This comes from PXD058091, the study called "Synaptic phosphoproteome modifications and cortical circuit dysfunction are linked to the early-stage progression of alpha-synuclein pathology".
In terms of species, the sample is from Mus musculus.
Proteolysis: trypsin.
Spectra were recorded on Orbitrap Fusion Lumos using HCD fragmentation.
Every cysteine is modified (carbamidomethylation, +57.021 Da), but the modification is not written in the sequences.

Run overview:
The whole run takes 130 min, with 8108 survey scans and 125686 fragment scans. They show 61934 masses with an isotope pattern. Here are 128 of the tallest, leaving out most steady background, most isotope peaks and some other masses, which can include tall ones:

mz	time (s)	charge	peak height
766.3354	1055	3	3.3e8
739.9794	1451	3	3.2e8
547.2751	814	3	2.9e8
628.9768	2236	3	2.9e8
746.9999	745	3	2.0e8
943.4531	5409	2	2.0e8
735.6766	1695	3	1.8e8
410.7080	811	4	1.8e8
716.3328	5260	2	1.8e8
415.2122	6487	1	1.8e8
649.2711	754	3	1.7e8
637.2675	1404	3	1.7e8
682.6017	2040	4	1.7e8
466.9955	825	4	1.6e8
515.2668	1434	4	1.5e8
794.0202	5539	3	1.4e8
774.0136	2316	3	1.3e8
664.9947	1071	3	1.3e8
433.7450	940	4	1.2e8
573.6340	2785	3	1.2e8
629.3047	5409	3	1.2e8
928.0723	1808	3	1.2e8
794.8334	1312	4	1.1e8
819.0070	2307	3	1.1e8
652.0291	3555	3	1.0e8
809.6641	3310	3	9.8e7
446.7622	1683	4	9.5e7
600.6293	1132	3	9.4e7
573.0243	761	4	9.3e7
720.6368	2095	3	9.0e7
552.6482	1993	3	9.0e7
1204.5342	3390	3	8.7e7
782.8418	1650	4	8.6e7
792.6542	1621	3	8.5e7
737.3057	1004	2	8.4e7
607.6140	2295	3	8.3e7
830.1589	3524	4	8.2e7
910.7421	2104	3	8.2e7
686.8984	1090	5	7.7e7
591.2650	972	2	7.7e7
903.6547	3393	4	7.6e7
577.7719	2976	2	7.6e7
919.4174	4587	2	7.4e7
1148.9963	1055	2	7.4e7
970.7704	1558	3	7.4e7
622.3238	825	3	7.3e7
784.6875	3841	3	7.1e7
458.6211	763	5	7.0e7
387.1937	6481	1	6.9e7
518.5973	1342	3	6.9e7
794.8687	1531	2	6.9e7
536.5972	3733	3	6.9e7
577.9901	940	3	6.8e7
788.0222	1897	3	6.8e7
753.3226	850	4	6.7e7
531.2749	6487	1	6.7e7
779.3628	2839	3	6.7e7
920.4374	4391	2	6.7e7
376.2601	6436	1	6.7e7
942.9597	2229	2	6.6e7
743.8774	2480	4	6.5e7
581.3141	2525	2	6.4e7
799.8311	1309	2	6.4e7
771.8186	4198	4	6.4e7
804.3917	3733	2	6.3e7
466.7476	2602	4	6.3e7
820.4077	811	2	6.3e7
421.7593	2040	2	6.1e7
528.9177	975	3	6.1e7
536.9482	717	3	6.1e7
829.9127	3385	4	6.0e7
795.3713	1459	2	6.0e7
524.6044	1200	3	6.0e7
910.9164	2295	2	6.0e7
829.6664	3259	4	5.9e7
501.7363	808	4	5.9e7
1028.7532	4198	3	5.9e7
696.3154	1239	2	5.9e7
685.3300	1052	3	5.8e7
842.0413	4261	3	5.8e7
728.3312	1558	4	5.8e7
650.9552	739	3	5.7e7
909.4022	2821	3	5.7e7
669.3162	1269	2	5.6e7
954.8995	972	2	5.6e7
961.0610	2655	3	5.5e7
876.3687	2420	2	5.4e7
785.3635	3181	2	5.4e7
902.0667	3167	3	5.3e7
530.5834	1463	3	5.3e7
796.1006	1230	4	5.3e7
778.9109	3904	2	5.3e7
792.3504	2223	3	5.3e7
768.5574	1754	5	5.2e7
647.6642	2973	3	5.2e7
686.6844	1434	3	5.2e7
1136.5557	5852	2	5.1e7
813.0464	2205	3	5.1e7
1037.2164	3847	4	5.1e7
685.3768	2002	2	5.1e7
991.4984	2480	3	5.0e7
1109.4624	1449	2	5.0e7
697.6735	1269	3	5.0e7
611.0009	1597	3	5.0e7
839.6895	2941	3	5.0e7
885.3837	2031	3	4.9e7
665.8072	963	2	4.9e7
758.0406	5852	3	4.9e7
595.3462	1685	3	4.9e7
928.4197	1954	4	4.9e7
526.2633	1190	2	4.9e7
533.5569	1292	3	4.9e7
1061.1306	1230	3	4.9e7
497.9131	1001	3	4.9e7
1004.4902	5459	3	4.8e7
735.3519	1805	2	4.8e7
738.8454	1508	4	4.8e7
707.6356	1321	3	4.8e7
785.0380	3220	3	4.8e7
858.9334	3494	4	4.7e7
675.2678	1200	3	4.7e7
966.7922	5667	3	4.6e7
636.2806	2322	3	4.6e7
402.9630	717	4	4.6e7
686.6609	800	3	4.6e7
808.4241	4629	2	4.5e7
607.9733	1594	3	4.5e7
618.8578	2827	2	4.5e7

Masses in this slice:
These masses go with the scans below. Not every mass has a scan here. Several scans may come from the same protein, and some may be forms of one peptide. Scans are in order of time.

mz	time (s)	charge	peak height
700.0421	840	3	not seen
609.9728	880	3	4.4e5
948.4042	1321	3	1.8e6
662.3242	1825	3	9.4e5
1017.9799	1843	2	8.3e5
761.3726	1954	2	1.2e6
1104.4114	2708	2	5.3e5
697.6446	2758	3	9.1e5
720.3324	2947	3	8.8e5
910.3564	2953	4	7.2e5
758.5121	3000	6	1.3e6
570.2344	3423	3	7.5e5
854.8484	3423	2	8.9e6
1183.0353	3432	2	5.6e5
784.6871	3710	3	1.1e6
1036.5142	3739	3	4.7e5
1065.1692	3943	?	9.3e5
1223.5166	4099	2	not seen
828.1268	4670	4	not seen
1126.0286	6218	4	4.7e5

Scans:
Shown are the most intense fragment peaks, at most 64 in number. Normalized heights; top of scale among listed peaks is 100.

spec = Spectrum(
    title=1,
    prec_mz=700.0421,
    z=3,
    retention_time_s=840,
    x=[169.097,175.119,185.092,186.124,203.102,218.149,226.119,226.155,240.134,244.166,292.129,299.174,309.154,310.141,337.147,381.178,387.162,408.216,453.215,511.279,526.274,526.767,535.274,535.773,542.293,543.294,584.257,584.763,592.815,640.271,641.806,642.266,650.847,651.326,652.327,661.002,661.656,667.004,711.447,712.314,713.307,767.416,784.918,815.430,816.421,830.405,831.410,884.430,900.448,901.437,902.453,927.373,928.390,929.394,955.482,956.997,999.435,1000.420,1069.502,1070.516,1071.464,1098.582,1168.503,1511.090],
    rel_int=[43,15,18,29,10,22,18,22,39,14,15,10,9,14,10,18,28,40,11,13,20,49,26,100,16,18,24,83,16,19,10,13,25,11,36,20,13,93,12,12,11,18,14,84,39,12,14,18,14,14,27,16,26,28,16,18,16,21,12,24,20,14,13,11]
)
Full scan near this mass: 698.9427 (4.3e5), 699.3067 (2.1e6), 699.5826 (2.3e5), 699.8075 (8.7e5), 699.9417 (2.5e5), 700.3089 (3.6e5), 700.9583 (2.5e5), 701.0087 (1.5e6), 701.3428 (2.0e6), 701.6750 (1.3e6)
Peptide: GKSASSPKPDTKVPQATAEAK
Estimated probability: 90%
Fragment ions: 169.10 (b2-NH3), 186.12 (b2), 218.15 (y2), 408.22 (y8^2+), 592.82 (b12^2+), 815.43 (y8), 955.48 (b10), 957.00 (y19^2+)

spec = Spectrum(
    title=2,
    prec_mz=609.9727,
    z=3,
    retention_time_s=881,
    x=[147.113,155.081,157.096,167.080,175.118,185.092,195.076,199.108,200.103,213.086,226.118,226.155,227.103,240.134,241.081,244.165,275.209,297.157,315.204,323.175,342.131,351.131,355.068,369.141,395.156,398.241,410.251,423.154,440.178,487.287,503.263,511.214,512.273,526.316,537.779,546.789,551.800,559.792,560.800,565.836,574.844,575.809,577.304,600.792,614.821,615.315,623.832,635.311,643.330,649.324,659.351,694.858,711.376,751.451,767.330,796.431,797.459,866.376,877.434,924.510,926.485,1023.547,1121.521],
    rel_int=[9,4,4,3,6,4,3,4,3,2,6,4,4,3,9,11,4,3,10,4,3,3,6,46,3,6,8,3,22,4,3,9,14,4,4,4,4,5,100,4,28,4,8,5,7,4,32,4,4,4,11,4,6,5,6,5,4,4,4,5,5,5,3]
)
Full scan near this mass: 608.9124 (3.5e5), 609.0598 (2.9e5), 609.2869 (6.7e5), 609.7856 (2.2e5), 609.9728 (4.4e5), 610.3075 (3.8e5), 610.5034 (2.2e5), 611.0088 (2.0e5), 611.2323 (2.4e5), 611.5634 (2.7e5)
Peptide: [Gln->pyro-Glu]-QEQAAAPGPAATKKT[Phospho]PAK
Estimated probability: 95%
Fragment ions: 147.11 (y1), 155.08 (int PG), 200.10 (int QA), 213.09 (a2), 226.12 (int APG), 240.13 (int AAP), 241.08 (b2), 297.16 (int AAPG), 315.20 (y3), 351.13 (b3-H2O), 369.14 (b3), 398.24 (y4-H3PO4), 423.15 (b4-NH3), 440.18 (b4), 511.21 (b5), 526.32 (y11-H3PO4^2+), 546.79 (y10^2+), 574.84 (y12-H3PO4^2+), 577.30 (p-H3PO4^3+), 614.82 (y12-H2O^2+), 615.32 (y12-NH3^2+), 623.83 (y12^2+), 659.35 (y13^2+)

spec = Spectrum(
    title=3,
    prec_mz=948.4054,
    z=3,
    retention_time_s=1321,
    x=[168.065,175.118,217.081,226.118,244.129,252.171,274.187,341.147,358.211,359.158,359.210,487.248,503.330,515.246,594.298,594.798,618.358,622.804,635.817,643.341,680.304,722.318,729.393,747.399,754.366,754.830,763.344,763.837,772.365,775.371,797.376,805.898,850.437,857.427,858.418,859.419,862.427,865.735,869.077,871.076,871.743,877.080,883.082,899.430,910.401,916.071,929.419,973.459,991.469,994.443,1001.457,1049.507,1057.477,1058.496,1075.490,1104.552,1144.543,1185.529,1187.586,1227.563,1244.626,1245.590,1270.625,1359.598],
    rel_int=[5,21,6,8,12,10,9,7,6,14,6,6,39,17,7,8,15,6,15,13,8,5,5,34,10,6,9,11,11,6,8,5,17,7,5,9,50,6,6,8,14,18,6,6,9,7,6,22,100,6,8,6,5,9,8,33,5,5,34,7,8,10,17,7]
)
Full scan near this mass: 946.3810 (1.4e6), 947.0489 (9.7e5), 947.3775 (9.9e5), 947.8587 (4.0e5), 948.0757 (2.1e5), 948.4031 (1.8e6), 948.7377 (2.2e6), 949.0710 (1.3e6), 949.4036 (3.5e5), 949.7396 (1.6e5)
Peptide: DKEDT[Phospho]QVDSEARPM[Oxidation]KDETFGEYR selected as M+1
Estimated probability: 20%
Could also be: DKEDTQVDS[Phospho]EARPM[Oxidation]KDETFGEYR selected as M+1 (20%)
Fragment ions for the leading candidate: 175.12 (y1), 226.12 (b2-H2O), 244.13 (b2), 754.37 (y6-H2O), 772.37 (y6), 1144.54 (y9), 1227.56 (y10-CH4SO)

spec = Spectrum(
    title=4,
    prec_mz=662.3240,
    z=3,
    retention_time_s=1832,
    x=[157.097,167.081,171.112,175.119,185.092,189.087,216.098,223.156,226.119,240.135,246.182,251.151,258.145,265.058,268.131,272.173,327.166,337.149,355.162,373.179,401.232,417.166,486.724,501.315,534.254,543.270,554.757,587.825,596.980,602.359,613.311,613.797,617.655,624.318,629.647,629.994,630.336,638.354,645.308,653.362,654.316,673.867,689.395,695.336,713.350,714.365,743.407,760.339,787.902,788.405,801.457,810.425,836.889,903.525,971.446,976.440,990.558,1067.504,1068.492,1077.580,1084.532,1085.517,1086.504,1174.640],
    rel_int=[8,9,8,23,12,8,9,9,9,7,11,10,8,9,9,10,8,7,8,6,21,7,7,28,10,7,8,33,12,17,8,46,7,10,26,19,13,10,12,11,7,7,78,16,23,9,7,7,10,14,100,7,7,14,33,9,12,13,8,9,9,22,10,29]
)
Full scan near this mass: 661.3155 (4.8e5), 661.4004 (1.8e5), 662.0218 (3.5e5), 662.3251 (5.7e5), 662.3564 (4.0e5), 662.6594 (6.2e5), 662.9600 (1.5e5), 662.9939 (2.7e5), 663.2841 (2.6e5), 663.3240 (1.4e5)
Peptide: S[Phospho]PTSSVATPSSTISTPTKR
Estimated probability: 80%
Could also be: SPT[Phospho]SSVATPSSTISTPTKR (10%)
Fragment ions for the leading candidate: 167.08 (b2-H3PO4), 175.12 (y1), 240.14 (int SVA-H2O), 258.15 (int SVA), 265.06 (b2), 268.13 (b3-H3PO4), 355.16 (b4-H3PO4), 501.32 (y4), 587.83 (y11^2+), 602.36 (y5), 638.35 (y12^2+), 673.87 (y13^2+), 689.40 (y6), 713.35 (b8-H3PO4), 810.43 (y16^2+), 903.53 (y8), 990.56 (y9), 1077.58 (y10), 1085.52 (b12-H3PO4), 1174.64 (y11)

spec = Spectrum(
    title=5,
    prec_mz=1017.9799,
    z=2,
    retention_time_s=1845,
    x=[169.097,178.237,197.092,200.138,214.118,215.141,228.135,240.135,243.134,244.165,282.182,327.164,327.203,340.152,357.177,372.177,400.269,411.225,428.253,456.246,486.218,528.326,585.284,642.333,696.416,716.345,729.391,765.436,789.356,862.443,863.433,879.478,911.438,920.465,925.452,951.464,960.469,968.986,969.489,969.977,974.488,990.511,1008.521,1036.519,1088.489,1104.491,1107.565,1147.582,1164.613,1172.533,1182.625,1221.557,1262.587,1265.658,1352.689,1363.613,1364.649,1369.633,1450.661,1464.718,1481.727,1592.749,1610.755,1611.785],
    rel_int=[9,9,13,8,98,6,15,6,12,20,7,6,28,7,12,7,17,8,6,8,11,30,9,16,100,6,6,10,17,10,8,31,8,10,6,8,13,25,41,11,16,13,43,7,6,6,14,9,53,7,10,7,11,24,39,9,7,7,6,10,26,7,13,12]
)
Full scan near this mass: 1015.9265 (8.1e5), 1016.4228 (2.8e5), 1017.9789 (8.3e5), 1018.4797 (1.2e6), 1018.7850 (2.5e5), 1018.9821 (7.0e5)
Peptide: VNLEESTGVENS[Phospho]PAGARPK
Estimated probability: 99%
Fragment ions: 169.10 (int PA), 197.09 (b2-NH3), 200.14 (int NL-CO), 214.12 (b2), 215.14 (int LE-CO), 228.14 (int NL), 243.13 (int LE), 244.17 (y2), 327.20 (b3), 357.18 (int NLE), 372.18 (int LEE), 400.27 (y3), 428.25 (a4), 456.25 (b4), 486.22 (int NLEE), 528.33 (y5), 585.28 (b5), 696.42 (y7), 765.44 (y8-H3PO4), 862.44 (y17-H3PO4^2+), 879.48 (y9-H3PO4), 911.44 (y17^2+), 968.99 (p-H3PO4^2+), 969.49 (p-H3PO4^2+ 13C), 1008.52 (y10-H3PO4), 1088.49 (y10-H2O), 1164.61 (y12-H3PO4), 1172.53 (b11), 1262.59 (y12), 1265.66 (y13-H3PO4), 1352.69 (y14-H3PO4), 1363.61 (y13), 1450.66 (y14), 1481.73 (y15-H3PO4), 1610.76 (y16-H3PO4)

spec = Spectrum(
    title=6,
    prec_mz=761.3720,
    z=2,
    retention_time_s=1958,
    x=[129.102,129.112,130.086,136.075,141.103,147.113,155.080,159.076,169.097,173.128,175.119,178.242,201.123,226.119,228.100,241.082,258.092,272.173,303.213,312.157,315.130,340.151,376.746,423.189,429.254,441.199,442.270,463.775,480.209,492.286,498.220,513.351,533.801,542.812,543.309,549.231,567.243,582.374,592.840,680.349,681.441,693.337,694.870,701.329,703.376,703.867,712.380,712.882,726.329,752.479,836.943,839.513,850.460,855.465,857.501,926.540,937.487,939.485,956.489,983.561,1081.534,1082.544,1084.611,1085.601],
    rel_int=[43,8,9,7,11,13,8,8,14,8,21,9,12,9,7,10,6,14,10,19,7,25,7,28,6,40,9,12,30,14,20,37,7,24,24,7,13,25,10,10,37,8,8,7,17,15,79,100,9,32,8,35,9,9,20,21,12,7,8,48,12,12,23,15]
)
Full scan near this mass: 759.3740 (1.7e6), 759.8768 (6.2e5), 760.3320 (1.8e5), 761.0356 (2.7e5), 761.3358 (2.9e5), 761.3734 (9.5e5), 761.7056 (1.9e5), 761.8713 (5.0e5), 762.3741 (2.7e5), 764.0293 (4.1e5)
Peptide: [Gln->pyro-Glu]-QEVTGSSAVS[Phospho]PIRK
Estimated probability: 99%
Fragment ions: 129.10 (y1-H2O), 129.11 (imm. R), 130.09 (y1-NH3), 147.11 (y1), 159.08 (int TG), 173.13 (int VT-CO), 201.12 (int VT), 241.08 (b2), 303.21 (y2), 312.16 (a3), 340.15 (b3), 376.75 (y7-H3PO4^2+), 423.19 (b4-H2O), 441.20 (b4), 463.78 (y9-H3PO4^2+), 480.21 (b5-H2O), 492.29 (y10-H3PO4^2+), 498.22 (b5), 513.35 (y4), 542.81 (y11-H3PO4^2+), 543.31 (y11-H3PO4^2+ 13C), 567.24 (b6-H2O), 582.37 (y5-H3PO4), 680.35 (y5), 681.44 (y6-H3PO4), 712.38 (p-H3PO4^2+), 712.88 (p-H3PO4^2+ 13C), 752.48 (y7-H3PO4), 839.51 (y8-H3PO4), 850.46 (y7), 926.54 (y9-H3PO4), 937.49 (y8), 983.56 (y10-H3PO4), 1081.53 (y10), 1082.54 (y10 13C), 1084.61 (y11-H3PO4)

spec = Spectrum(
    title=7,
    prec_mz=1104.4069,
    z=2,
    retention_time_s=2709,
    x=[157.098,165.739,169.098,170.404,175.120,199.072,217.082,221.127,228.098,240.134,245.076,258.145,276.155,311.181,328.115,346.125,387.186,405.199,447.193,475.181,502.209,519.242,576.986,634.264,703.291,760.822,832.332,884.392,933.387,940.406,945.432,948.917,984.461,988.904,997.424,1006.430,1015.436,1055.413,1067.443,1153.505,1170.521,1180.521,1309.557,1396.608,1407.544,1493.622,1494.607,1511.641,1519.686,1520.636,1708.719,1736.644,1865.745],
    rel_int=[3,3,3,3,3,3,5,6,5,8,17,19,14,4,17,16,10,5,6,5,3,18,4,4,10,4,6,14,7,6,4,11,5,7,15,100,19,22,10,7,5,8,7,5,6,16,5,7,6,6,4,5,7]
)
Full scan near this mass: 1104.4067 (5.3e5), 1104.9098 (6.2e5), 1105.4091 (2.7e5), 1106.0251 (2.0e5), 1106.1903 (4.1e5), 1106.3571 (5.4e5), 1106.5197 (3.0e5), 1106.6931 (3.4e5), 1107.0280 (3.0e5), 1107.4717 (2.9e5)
Peptide: DETFGEYRS[Phospho]LES[Phospho]DNEEK
Estimated probability: 95%
Fragment ions: 217.08 (a2), 245.08 (b2), 258.15 (y2-H2O), 276.16 (y2), 328.12 (b3-H2O), 346.13 (b3), 387.19 (y3-H2O), 405.20 (y3), 475.18 (b4-H2O), 502.21 (y4-NH3), 519.24 (y4), 634.26 (y5), 703.29 (y6-H3PO4), 832.33 (y7-H3PO4), 933.39 (y15-H3PO4^2+), 1055.41 (p-H3PO4^2+), 1067.44 (b9-H3PO4), 1180.52 (b10-H3PO4), 1407.54 (b11), 1865.75 (y15-H3PO4)

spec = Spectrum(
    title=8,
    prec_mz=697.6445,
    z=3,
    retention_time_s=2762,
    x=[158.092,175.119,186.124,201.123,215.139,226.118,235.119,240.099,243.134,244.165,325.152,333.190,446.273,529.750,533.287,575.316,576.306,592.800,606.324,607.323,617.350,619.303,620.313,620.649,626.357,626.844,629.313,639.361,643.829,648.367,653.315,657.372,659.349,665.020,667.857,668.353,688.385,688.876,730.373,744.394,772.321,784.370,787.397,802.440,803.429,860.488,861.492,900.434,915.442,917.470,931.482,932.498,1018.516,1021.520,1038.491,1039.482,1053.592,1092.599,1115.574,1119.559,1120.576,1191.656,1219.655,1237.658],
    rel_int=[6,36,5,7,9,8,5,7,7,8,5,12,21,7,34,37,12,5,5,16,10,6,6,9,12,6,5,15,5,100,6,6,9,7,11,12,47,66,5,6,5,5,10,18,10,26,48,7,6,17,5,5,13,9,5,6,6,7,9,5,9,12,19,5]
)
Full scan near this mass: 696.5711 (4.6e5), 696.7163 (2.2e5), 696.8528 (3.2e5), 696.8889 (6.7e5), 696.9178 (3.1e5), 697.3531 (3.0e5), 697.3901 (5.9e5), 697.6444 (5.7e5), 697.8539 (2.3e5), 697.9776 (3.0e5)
Peptide: QQGKS[Phospho]LSS[Phospho]PTDNLELSAR
Estimated probability: 70%
Could also be: QQGKSLS[Phospho]S[Phospho]PTDNLELSAR (25%)
Fragment ions for the leading candidate: 158.09 (y1-NH3), 175.12 (y1), 240.10 (b2-NH3), 333.19 (y3), 446.27 (y4), 575.32 (y5), 592.80 (y11-H3PO4^2+), 802.44 (y7), 900.43 (y8-NH3), 917.47 (y8), 1018.52 (y9), 1115.57 (y10)

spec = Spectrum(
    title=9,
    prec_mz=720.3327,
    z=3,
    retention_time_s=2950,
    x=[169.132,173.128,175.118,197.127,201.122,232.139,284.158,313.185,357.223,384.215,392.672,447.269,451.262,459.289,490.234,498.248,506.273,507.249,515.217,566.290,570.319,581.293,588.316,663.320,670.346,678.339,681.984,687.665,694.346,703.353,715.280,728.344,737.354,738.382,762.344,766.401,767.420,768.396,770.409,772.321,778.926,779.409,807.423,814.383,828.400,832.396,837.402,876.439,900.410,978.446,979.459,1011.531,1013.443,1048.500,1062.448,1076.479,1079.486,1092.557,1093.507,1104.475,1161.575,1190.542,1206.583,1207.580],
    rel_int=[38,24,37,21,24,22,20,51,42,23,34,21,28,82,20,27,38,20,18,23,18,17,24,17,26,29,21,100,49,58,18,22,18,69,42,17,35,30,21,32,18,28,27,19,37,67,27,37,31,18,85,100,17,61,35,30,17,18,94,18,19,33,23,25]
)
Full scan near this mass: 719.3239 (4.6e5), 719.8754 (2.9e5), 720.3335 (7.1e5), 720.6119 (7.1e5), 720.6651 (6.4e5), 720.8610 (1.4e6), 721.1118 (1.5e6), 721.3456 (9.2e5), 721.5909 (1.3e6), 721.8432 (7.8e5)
Peptide: NENREEKLGDS[Phospho]LQDLYR
Estimated probability: 99%
Fragment ions: 175.12 (y1), 451.26 (y3), 498.25 (b8-H2O^2+), 507.25 (b8^2+), 566.29 (y4), 581.29 (y10-H3PO4^2+), 687.67 (p-H3PO4^3+), 694.35 (y5), 772.32 (b6), 807.42 (y6), 900.41 (b7), 1048.50 (y9-H3PO4), 1161.58 (y10-H3PO4)

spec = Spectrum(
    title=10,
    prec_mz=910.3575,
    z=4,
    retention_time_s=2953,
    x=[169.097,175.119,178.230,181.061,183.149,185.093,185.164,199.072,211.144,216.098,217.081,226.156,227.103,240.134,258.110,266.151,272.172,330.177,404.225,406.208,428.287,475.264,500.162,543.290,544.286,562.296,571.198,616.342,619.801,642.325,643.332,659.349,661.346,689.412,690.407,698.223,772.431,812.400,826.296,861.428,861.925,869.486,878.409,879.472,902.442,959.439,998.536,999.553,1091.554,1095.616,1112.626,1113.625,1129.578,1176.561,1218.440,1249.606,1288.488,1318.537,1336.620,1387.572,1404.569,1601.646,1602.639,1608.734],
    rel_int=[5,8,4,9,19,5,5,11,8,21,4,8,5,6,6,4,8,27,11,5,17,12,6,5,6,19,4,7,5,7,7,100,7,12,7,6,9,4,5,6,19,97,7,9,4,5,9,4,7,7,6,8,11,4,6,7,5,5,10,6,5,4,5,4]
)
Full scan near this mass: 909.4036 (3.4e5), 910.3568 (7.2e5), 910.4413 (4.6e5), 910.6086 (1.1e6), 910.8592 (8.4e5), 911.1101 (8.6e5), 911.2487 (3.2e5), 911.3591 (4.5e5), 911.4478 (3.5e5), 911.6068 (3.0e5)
Peptide: SQSELDDQHDYDS[Phospho]VAS[Phospho]DEDTDQEPLPSAGATR
Estimated probability: 25%
Could also be: SQS[Phospho]ELDDQHDYDSVAS[Phospho]DEDTDQEPLPSAGATR (15%); SQSELDDQHDYDS[Phospho]VASDEDT[Phospho]DQEPLPSAGATR (10%); SQS[Phospho]ELDDQHDYDS[Phospho]VASDEDTDQEPLPSAGATR (10%)
Fragment ions for the leading candidate: 175.12 (y1), 183.15 (int PL-CO), 185.09 (int PS), 199.07 (b2-NH3), 211.14 (int PL), 216.10 (b2), 217.08 (int SE), 227.10 (int EP), 258.11 (int QE), 330.18 (y7^2+), 404.23 (y4), 475.26 (y5), 544.29 (y6-H2O), 562.30 (y6), 642.33 (y7-NH3), 659.35 (y7), 772.43 (y8), 869.49 (y9), 998.54 (y10), 1601.65 (b14-H3PO4), 1602.64 (b14-H3PO4 13C)

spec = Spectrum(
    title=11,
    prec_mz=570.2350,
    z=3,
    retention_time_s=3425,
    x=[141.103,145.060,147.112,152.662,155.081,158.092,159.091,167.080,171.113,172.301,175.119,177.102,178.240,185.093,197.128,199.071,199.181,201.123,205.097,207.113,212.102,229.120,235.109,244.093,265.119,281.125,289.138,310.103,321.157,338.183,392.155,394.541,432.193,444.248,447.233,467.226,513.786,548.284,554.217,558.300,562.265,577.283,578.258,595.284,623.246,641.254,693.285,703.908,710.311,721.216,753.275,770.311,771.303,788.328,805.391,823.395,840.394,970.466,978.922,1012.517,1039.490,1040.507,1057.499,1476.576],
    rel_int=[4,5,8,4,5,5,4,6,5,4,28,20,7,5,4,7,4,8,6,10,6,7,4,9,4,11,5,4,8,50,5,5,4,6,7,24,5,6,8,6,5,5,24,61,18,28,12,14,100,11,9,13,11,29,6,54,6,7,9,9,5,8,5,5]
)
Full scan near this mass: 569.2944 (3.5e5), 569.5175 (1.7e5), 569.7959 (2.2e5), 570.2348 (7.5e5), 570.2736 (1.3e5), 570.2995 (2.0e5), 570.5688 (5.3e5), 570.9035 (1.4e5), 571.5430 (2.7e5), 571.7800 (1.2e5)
Peptide: GSES[Phospho]PNSFLDQEYR
Estimated probability: 95%
Fragment ions: 145.06 (b2), 158.09 (y1-NH3), 175.12 (y1), 201.12 (int LD-CO), 207.11 (int SF-CO), 212.10 (int PN), 229.12 (int LD), 235.11 (int SF), 244.09 (int DQ), 289.14 (y4-H2O^2+), 321.16 (y2-NH3), 338.18 (y2), 467.23 (y3), 554.22 (b6-H3PO4), 578.26 (y4-NH3), 595.28 (y4), 641.25 (b7-H3PO4), 693.29 (y5-NH3), 710.31 (y5), 721.22 (b7-H2O), 788.33 (b8-H3PO4), 805.39 (y6-H2O), 823.40 (y6), 970.47 (y7), 1039.49 (y8-H2O), 1057.50 (y8)

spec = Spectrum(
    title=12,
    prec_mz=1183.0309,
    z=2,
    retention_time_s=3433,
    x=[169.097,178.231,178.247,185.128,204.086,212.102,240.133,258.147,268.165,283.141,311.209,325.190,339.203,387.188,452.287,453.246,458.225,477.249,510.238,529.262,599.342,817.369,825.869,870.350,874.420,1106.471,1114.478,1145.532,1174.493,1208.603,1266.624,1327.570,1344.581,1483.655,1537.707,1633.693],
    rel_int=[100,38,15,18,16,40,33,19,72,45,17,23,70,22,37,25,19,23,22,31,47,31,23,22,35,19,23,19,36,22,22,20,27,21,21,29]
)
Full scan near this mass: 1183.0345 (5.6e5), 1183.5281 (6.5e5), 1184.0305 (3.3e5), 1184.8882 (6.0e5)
Peptide: EKEAAGGNDSSGATS[Phospho]PINPAVALE
Estimated probability: 80%
Could also be: EKEAAGGNDSSGAT[Phospho]SPINPAVALE (10%)
Fragment ions for the leading candidate: 240.13 (b2-H2O), 258.15 (b2), 268.17 (int PAV), 283.14 (int NPA), 325.19 (int PIN), 339.20 (int PAVA), 387.19 (b3), 452.29 (int PAVAL), 458.23 (b4), 529.26 (b5), 599.34 (y6), 1174.49 (b13), 1344.58 (b15-H3PO4)

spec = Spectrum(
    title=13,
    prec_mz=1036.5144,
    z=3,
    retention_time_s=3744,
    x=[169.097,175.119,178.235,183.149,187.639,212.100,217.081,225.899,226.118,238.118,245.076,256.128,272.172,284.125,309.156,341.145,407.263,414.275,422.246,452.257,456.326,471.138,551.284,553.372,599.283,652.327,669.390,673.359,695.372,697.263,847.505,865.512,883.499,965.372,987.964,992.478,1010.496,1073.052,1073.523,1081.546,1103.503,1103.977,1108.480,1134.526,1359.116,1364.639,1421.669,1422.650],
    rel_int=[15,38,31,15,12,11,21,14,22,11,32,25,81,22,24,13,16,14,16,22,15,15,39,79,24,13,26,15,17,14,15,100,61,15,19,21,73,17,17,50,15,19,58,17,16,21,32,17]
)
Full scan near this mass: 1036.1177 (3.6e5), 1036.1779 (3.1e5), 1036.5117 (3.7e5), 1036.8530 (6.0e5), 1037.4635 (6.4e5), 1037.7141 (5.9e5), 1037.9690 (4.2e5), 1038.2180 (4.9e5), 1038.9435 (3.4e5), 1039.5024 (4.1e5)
Peptide: KATLPSAPVPGPGLETAGPADAPSGAVSGGGS[Phospho]PR selected as M+1
Estimated probability: 50%
Could also be: KATLPSAPVPGPGLETAGPADAPSGAVS[Phospho]GGGSPR selected as M+1 (40%)
Fragment ions for the leading candidate: 169.10 (int AP), 175.12 (y1), 226.12 (int AGP), 238.12 (int PSA-H2O), 256.13 (int PSA), 272.17 (y2), 284.13 (int PAD), 309.16 (int PGPG), 341.15 (int GPAD), 414.28 (b4), 551.28 (int PGPGLE), 599.28 (y7-H3PO4), 669.39 (b7), 697.26 (y7), 847.51 (b9-H2O), 865.51 (b9), 1010.50 (y12-H3PO4), 1081.55 (y13-H3PO4), 1108.48 (y12), 1364.64 (y16-H3PO4), 1421.67 (y17-H3PO4)

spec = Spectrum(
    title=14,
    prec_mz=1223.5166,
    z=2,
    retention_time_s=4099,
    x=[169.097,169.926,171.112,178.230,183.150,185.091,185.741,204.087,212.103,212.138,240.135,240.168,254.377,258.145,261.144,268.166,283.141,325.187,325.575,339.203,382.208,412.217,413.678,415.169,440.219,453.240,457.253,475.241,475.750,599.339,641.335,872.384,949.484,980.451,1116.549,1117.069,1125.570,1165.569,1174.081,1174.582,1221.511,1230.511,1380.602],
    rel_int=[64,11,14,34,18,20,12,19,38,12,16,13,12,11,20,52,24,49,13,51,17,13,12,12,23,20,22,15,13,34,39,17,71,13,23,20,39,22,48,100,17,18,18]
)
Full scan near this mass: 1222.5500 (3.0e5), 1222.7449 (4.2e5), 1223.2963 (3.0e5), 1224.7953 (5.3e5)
Peptide: EKEAAGGNDS[Phospho]SGATS[Phospho]PINPAVALE selected as M+1
Estimated probability: 20%
Could also be: EKEAAGGNDSS[Phospho]GATS[Phospho]PINPAVALE selected as M+1 (15%); EKEAAGGNDSSGAT[Phospho]S[Phospho]PINPAVALE selected as M+1 (10%)
Fragment ions for the leading candidate: 240.14 (b2-H2O), 258.15 (b2), 261.14 (y2), 440.22 (b4-H2O), 599.34 (y6), 872.38 (b9)

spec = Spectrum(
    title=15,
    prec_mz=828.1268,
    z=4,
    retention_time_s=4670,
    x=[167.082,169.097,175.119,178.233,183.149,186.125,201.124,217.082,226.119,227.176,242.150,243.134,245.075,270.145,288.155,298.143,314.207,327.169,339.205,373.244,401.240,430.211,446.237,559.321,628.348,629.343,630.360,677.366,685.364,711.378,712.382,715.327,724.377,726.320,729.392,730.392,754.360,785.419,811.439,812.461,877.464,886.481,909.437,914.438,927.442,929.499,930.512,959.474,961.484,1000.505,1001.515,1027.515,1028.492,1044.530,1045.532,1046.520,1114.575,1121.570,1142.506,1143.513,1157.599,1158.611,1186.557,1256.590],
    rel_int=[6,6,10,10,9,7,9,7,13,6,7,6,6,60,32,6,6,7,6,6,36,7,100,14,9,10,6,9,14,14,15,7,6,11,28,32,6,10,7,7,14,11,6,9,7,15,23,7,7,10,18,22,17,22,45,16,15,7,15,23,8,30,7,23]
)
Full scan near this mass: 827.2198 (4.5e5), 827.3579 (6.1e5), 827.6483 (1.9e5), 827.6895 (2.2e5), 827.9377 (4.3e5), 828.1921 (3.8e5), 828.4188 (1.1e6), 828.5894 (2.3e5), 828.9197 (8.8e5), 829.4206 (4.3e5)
Peptide: none found

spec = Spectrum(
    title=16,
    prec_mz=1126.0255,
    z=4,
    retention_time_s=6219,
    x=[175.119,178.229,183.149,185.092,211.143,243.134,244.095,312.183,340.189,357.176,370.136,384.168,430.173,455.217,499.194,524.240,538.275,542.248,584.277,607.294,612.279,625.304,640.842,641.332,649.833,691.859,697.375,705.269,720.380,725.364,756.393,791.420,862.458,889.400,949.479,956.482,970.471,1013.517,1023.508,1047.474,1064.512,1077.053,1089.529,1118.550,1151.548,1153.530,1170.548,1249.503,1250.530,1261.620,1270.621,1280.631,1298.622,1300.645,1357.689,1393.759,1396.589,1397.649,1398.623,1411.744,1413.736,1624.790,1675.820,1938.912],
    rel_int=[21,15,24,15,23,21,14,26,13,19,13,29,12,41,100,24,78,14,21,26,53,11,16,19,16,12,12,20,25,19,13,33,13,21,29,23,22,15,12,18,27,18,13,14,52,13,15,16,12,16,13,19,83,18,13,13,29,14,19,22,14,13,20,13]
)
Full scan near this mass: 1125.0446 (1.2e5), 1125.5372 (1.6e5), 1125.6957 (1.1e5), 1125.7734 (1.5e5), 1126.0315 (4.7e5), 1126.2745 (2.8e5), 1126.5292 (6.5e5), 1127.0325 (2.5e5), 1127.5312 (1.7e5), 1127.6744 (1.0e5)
Peptide: S[Phospho]WQDLIETPLTSSGLHYLQTLPLEDSVFSDSAAIS[Phospho]PEHR selected as M+1
Estimated probability: 85%
Fragment ions: 175.12 (y1), 183.15 (int PL-CO), 211.14 (int PL), 243.13 (int IE), 244.10 (int QD), 312.18 (y2), 340.19 (int PLE), 384.17 (b3-H3PO4), 430.17 (int WQD), 455.22 (int PLED), 499.19 (b4-H3PO4), 524.24 (y9^2+), 538.28 (y4), 542.25 (int PLEDS), 607.29 (y5-H3PO4), 612.28 (b5-H3PO4), 705.27 (y5), 720.38 (y6-H3PO4), 725.36 (b6-H3PO4), 791.42 (y7-H3PO4), 862.46 (y8-H3PO4), 889.40 (y7), 949.48 (y9-H3PO4), 1047.47 (y9), 1064.51 (y10-H3PO4), 1077.05 (y20-H3PO4^2+), 1151.55 (y11-H3PO4), 1249.50 (y11), 1298.62 (y12-H3PO4), 1396.59 (y12), 1675.82 (y30^2+), 1938.91 (y18-H3PO4)

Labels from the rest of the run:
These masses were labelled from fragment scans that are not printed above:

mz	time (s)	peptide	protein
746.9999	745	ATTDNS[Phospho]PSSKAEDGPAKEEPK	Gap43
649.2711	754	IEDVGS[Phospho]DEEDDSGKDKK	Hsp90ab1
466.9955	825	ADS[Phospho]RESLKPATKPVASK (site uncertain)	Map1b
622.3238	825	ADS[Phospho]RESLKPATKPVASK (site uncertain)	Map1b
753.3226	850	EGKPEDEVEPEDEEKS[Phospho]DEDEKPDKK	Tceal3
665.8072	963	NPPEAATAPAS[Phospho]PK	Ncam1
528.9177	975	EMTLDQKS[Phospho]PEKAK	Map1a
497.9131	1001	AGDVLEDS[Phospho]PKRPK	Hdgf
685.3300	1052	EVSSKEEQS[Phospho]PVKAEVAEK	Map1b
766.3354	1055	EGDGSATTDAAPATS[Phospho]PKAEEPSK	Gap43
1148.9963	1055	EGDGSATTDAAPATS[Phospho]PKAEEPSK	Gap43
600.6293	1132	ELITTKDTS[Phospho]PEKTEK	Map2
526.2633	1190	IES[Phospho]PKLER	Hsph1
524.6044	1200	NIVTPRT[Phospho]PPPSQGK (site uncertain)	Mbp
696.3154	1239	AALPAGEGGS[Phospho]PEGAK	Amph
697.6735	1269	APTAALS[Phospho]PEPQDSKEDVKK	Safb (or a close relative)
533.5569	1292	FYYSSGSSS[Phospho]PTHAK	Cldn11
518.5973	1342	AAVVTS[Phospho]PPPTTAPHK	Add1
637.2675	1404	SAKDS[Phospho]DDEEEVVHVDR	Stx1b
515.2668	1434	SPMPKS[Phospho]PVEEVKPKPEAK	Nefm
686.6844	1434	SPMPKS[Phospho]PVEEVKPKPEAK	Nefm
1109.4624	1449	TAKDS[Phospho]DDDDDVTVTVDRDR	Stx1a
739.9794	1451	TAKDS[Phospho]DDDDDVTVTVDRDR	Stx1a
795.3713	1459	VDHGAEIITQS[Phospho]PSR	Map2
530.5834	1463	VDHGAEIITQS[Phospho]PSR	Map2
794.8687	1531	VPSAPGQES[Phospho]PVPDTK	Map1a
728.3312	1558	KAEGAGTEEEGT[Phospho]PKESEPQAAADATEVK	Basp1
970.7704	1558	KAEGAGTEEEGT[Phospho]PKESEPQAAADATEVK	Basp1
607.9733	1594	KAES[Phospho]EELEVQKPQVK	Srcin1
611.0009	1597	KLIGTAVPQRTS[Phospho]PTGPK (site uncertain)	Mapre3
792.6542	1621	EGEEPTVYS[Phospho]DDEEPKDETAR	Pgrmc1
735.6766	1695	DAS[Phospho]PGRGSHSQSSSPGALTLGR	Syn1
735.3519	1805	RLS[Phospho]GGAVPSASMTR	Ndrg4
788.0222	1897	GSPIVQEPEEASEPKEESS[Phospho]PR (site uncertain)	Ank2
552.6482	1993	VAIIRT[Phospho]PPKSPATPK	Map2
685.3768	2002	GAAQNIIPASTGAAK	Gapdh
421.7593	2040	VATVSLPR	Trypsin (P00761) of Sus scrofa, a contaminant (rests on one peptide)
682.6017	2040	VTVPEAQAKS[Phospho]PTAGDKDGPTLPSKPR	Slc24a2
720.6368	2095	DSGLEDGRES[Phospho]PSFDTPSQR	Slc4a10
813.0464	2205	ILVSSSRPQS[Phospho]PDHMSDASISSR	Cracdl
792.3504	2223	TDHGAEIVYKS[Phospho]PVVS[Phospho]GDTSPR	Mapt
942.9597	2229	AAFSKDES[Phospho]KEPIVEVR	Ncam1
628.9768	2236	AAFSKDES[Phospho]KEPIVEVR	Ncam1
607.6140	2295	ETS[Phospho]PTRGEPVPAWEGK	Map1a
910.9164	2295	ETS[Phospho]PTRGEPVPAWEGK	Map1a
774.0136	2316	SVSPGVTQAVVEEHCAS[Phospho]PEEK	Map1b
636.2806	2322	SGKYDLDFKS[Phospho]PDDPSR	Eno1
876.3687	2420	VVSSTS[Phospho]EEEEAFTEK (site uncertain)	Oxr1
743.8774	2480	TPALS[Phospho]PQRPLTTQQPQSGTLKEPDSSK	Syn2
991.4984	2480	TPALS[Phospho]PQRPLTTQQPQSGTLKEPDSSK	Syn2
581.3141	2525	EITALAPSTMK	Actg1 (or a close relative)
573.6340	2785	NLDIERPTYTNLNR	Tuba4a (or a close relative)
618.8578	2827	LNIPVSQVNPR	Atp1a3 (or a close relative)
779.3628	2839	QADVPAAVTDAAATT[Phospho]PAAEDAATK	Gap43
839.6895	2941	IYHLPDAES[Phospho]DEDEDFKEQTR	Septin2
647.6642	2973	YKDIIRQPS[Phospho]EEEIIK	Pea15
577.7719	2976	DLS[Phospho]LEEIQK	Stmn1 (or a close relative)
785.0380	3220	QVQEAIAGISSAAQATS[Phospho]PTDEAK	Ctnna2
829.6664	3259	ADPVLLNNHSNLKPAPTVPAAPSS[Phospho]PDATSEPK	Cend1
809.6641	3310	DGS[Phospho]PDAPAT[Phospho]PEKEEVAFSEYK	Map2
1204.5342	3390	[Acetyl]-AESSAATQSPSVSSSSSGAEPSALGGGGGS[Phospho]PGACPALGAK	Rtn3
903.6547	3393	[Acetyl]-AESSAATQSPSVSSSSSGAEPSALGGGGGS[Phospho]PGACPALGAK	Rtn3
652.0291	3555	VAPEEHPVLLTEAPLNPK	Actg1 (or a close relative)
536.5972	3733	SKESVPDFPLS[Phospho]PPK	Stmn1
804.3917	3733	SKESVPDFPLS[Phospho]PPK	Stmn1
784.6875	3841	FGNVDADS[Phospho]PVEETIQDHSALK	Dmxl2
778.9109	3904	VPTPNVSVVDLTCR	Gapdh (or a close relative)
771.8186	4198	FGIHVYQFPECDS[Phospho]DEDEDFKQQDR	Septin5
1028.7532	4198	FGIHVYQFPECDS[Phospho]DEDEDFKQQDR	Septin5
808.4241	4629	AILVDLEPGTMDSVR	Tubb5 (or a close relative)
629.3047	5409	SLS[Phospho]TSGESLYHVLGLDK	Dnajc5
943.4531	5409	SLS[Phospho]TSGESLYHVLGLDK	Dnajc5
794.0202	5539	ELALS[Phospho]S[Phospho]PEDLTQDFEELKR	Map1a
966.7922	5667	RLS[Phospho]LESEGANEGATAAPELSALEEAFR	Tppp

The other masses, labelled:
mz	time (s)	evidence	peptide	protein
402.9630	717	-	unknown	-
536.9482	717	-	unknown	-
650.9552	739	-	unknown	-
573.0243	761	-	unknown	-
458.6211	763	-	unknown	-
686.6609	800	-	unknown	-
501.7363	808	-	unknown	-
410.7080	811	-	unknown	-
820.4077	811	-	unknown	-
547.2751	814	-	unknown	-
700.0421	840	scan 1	GKSASSPKPDTKVPQATAEAK	Cend1
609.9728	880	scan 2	[Gln->pyro-Glu]-QEQAAAPGPAATKKT[Phospho]PAK	Cend1
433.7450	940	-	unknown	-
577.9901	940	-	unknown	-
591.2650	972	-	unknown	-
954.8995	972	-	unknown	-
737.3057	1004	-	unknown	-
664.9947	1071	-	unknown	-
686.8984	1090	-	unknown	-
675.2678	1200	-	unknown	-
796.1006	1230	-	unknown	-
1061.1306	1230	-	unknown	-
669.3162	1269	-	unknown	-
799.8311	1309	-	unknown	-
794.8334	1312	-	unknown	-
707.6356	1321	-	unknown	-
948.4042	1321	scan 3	DKEDT[Phospho]QVDSEARPM[Oxidation]KDETFGEYR selected as M+1 (only a guess)	L1cam, if the peptide is right
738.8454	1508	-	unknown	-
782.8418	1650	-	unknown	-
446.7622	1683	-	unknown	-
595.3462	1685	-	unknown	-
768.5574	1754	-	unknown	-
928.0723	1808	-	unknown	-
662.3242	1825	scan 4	S[Phospho]PTSSVATPSSTISTPTKR (site uncertain)	Cnksr2
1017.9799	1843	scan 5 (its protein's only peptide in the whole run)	VNLEESTGVENS[Phospho]PAGARPK	Scfd1 (rests on one peptide)
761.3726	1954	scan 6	[Gln->pyro-Glu]-QEVTGSSAVS[Phospho]PIRK	Cnksr2
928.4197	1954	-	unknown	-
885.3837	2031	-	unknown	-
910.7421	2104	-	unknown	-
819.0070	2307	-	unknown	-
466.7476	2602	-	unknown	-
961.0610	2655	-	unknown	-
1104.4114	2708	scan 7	DETFGEYRS[Phospho]LES[Phospho]DNEEK	L1cam
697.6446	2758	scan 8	QQGKS[Phospho]LSS[Phospho]PTDNLELSAR (site uncertain)	Git1
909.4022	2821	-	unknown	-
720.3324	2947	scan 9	NENREEKLGDS[Phospho]LQDLYR	Cnksr2
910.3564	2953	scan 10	SQSELDDQHDYDS[Phospho]VAS[Phospho]DEDTDQEPLPSAGATR (only a guess)	Git1, if the peptide is right
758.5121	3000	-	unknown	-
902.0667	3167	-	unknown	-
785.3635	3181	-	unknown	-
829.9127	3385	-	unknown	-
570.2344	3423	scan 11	GSES[Phospho]PNSFLDQEYR	Cnksr2
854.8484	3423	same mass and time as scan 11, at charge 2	GSES[Phospho]PNSFLDQEYR	Cnksr2
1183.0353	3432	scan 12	EKEAAGGNDSSGATS[Phospho]PINPAVALE (site uncertain)	L1cam
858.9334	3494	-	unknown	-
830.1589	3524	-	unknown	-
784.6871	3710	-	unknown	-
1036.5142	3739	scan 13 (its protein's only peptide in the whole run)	KATLPSAPVPGPGLETAGPADAPSGAVSGGGS[Phospho]PR selected as M+1 (site uncertain)	Dbp (rests on one peptide)
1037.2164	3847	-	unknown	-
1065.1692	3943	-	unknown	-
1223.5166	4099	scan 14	EKEAAGGNDS[Phospho]SGATS[Phospho]PINPAVALE selected as M+1 (only a guess)	L1cam, if the peptide is right
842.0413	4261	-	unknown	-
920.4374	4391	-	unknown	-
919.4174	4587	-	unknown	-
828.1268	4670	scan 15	unknown	-
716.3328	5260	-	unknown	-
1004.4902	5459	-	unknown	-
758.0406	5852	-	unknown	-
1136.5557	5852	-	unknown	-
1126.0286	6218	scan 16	S[Phospho]WQDLIETPLTSSGLHYLQTLPLEDSVFSDSAAIS[Phospho]PEHR selected as M+1	Cnksr2
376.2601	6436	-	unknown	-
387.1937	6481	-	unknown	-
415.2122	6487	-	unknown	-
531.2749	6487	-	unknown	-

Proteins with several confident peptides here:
- Scans 1 and 2: 2 peptides of Cell cycle exit and neuronal differentiation protein 1 (Cend1, Q9JKC6). These scans cover residues 5-25 and 49-66 of its 149 residues.
- Scans 4, 6, 9, 11 and 16: 5 peptides of Connector enhancer of kinase suppressor of ras 2 (Cnksr2, Q80YA9). These scans cover residues 325-343, 387-400, 747-760, 767-805 and 896-912 of its 1032 residues.
- Scans 7 and 12: 2 peptides of Neural cell adhesion molecule L1 (L1cam, P11627). These scans cover residues 1173-1189 and 1237-1260 of its 1260 residues. Scans 3 and 14 may belong here too.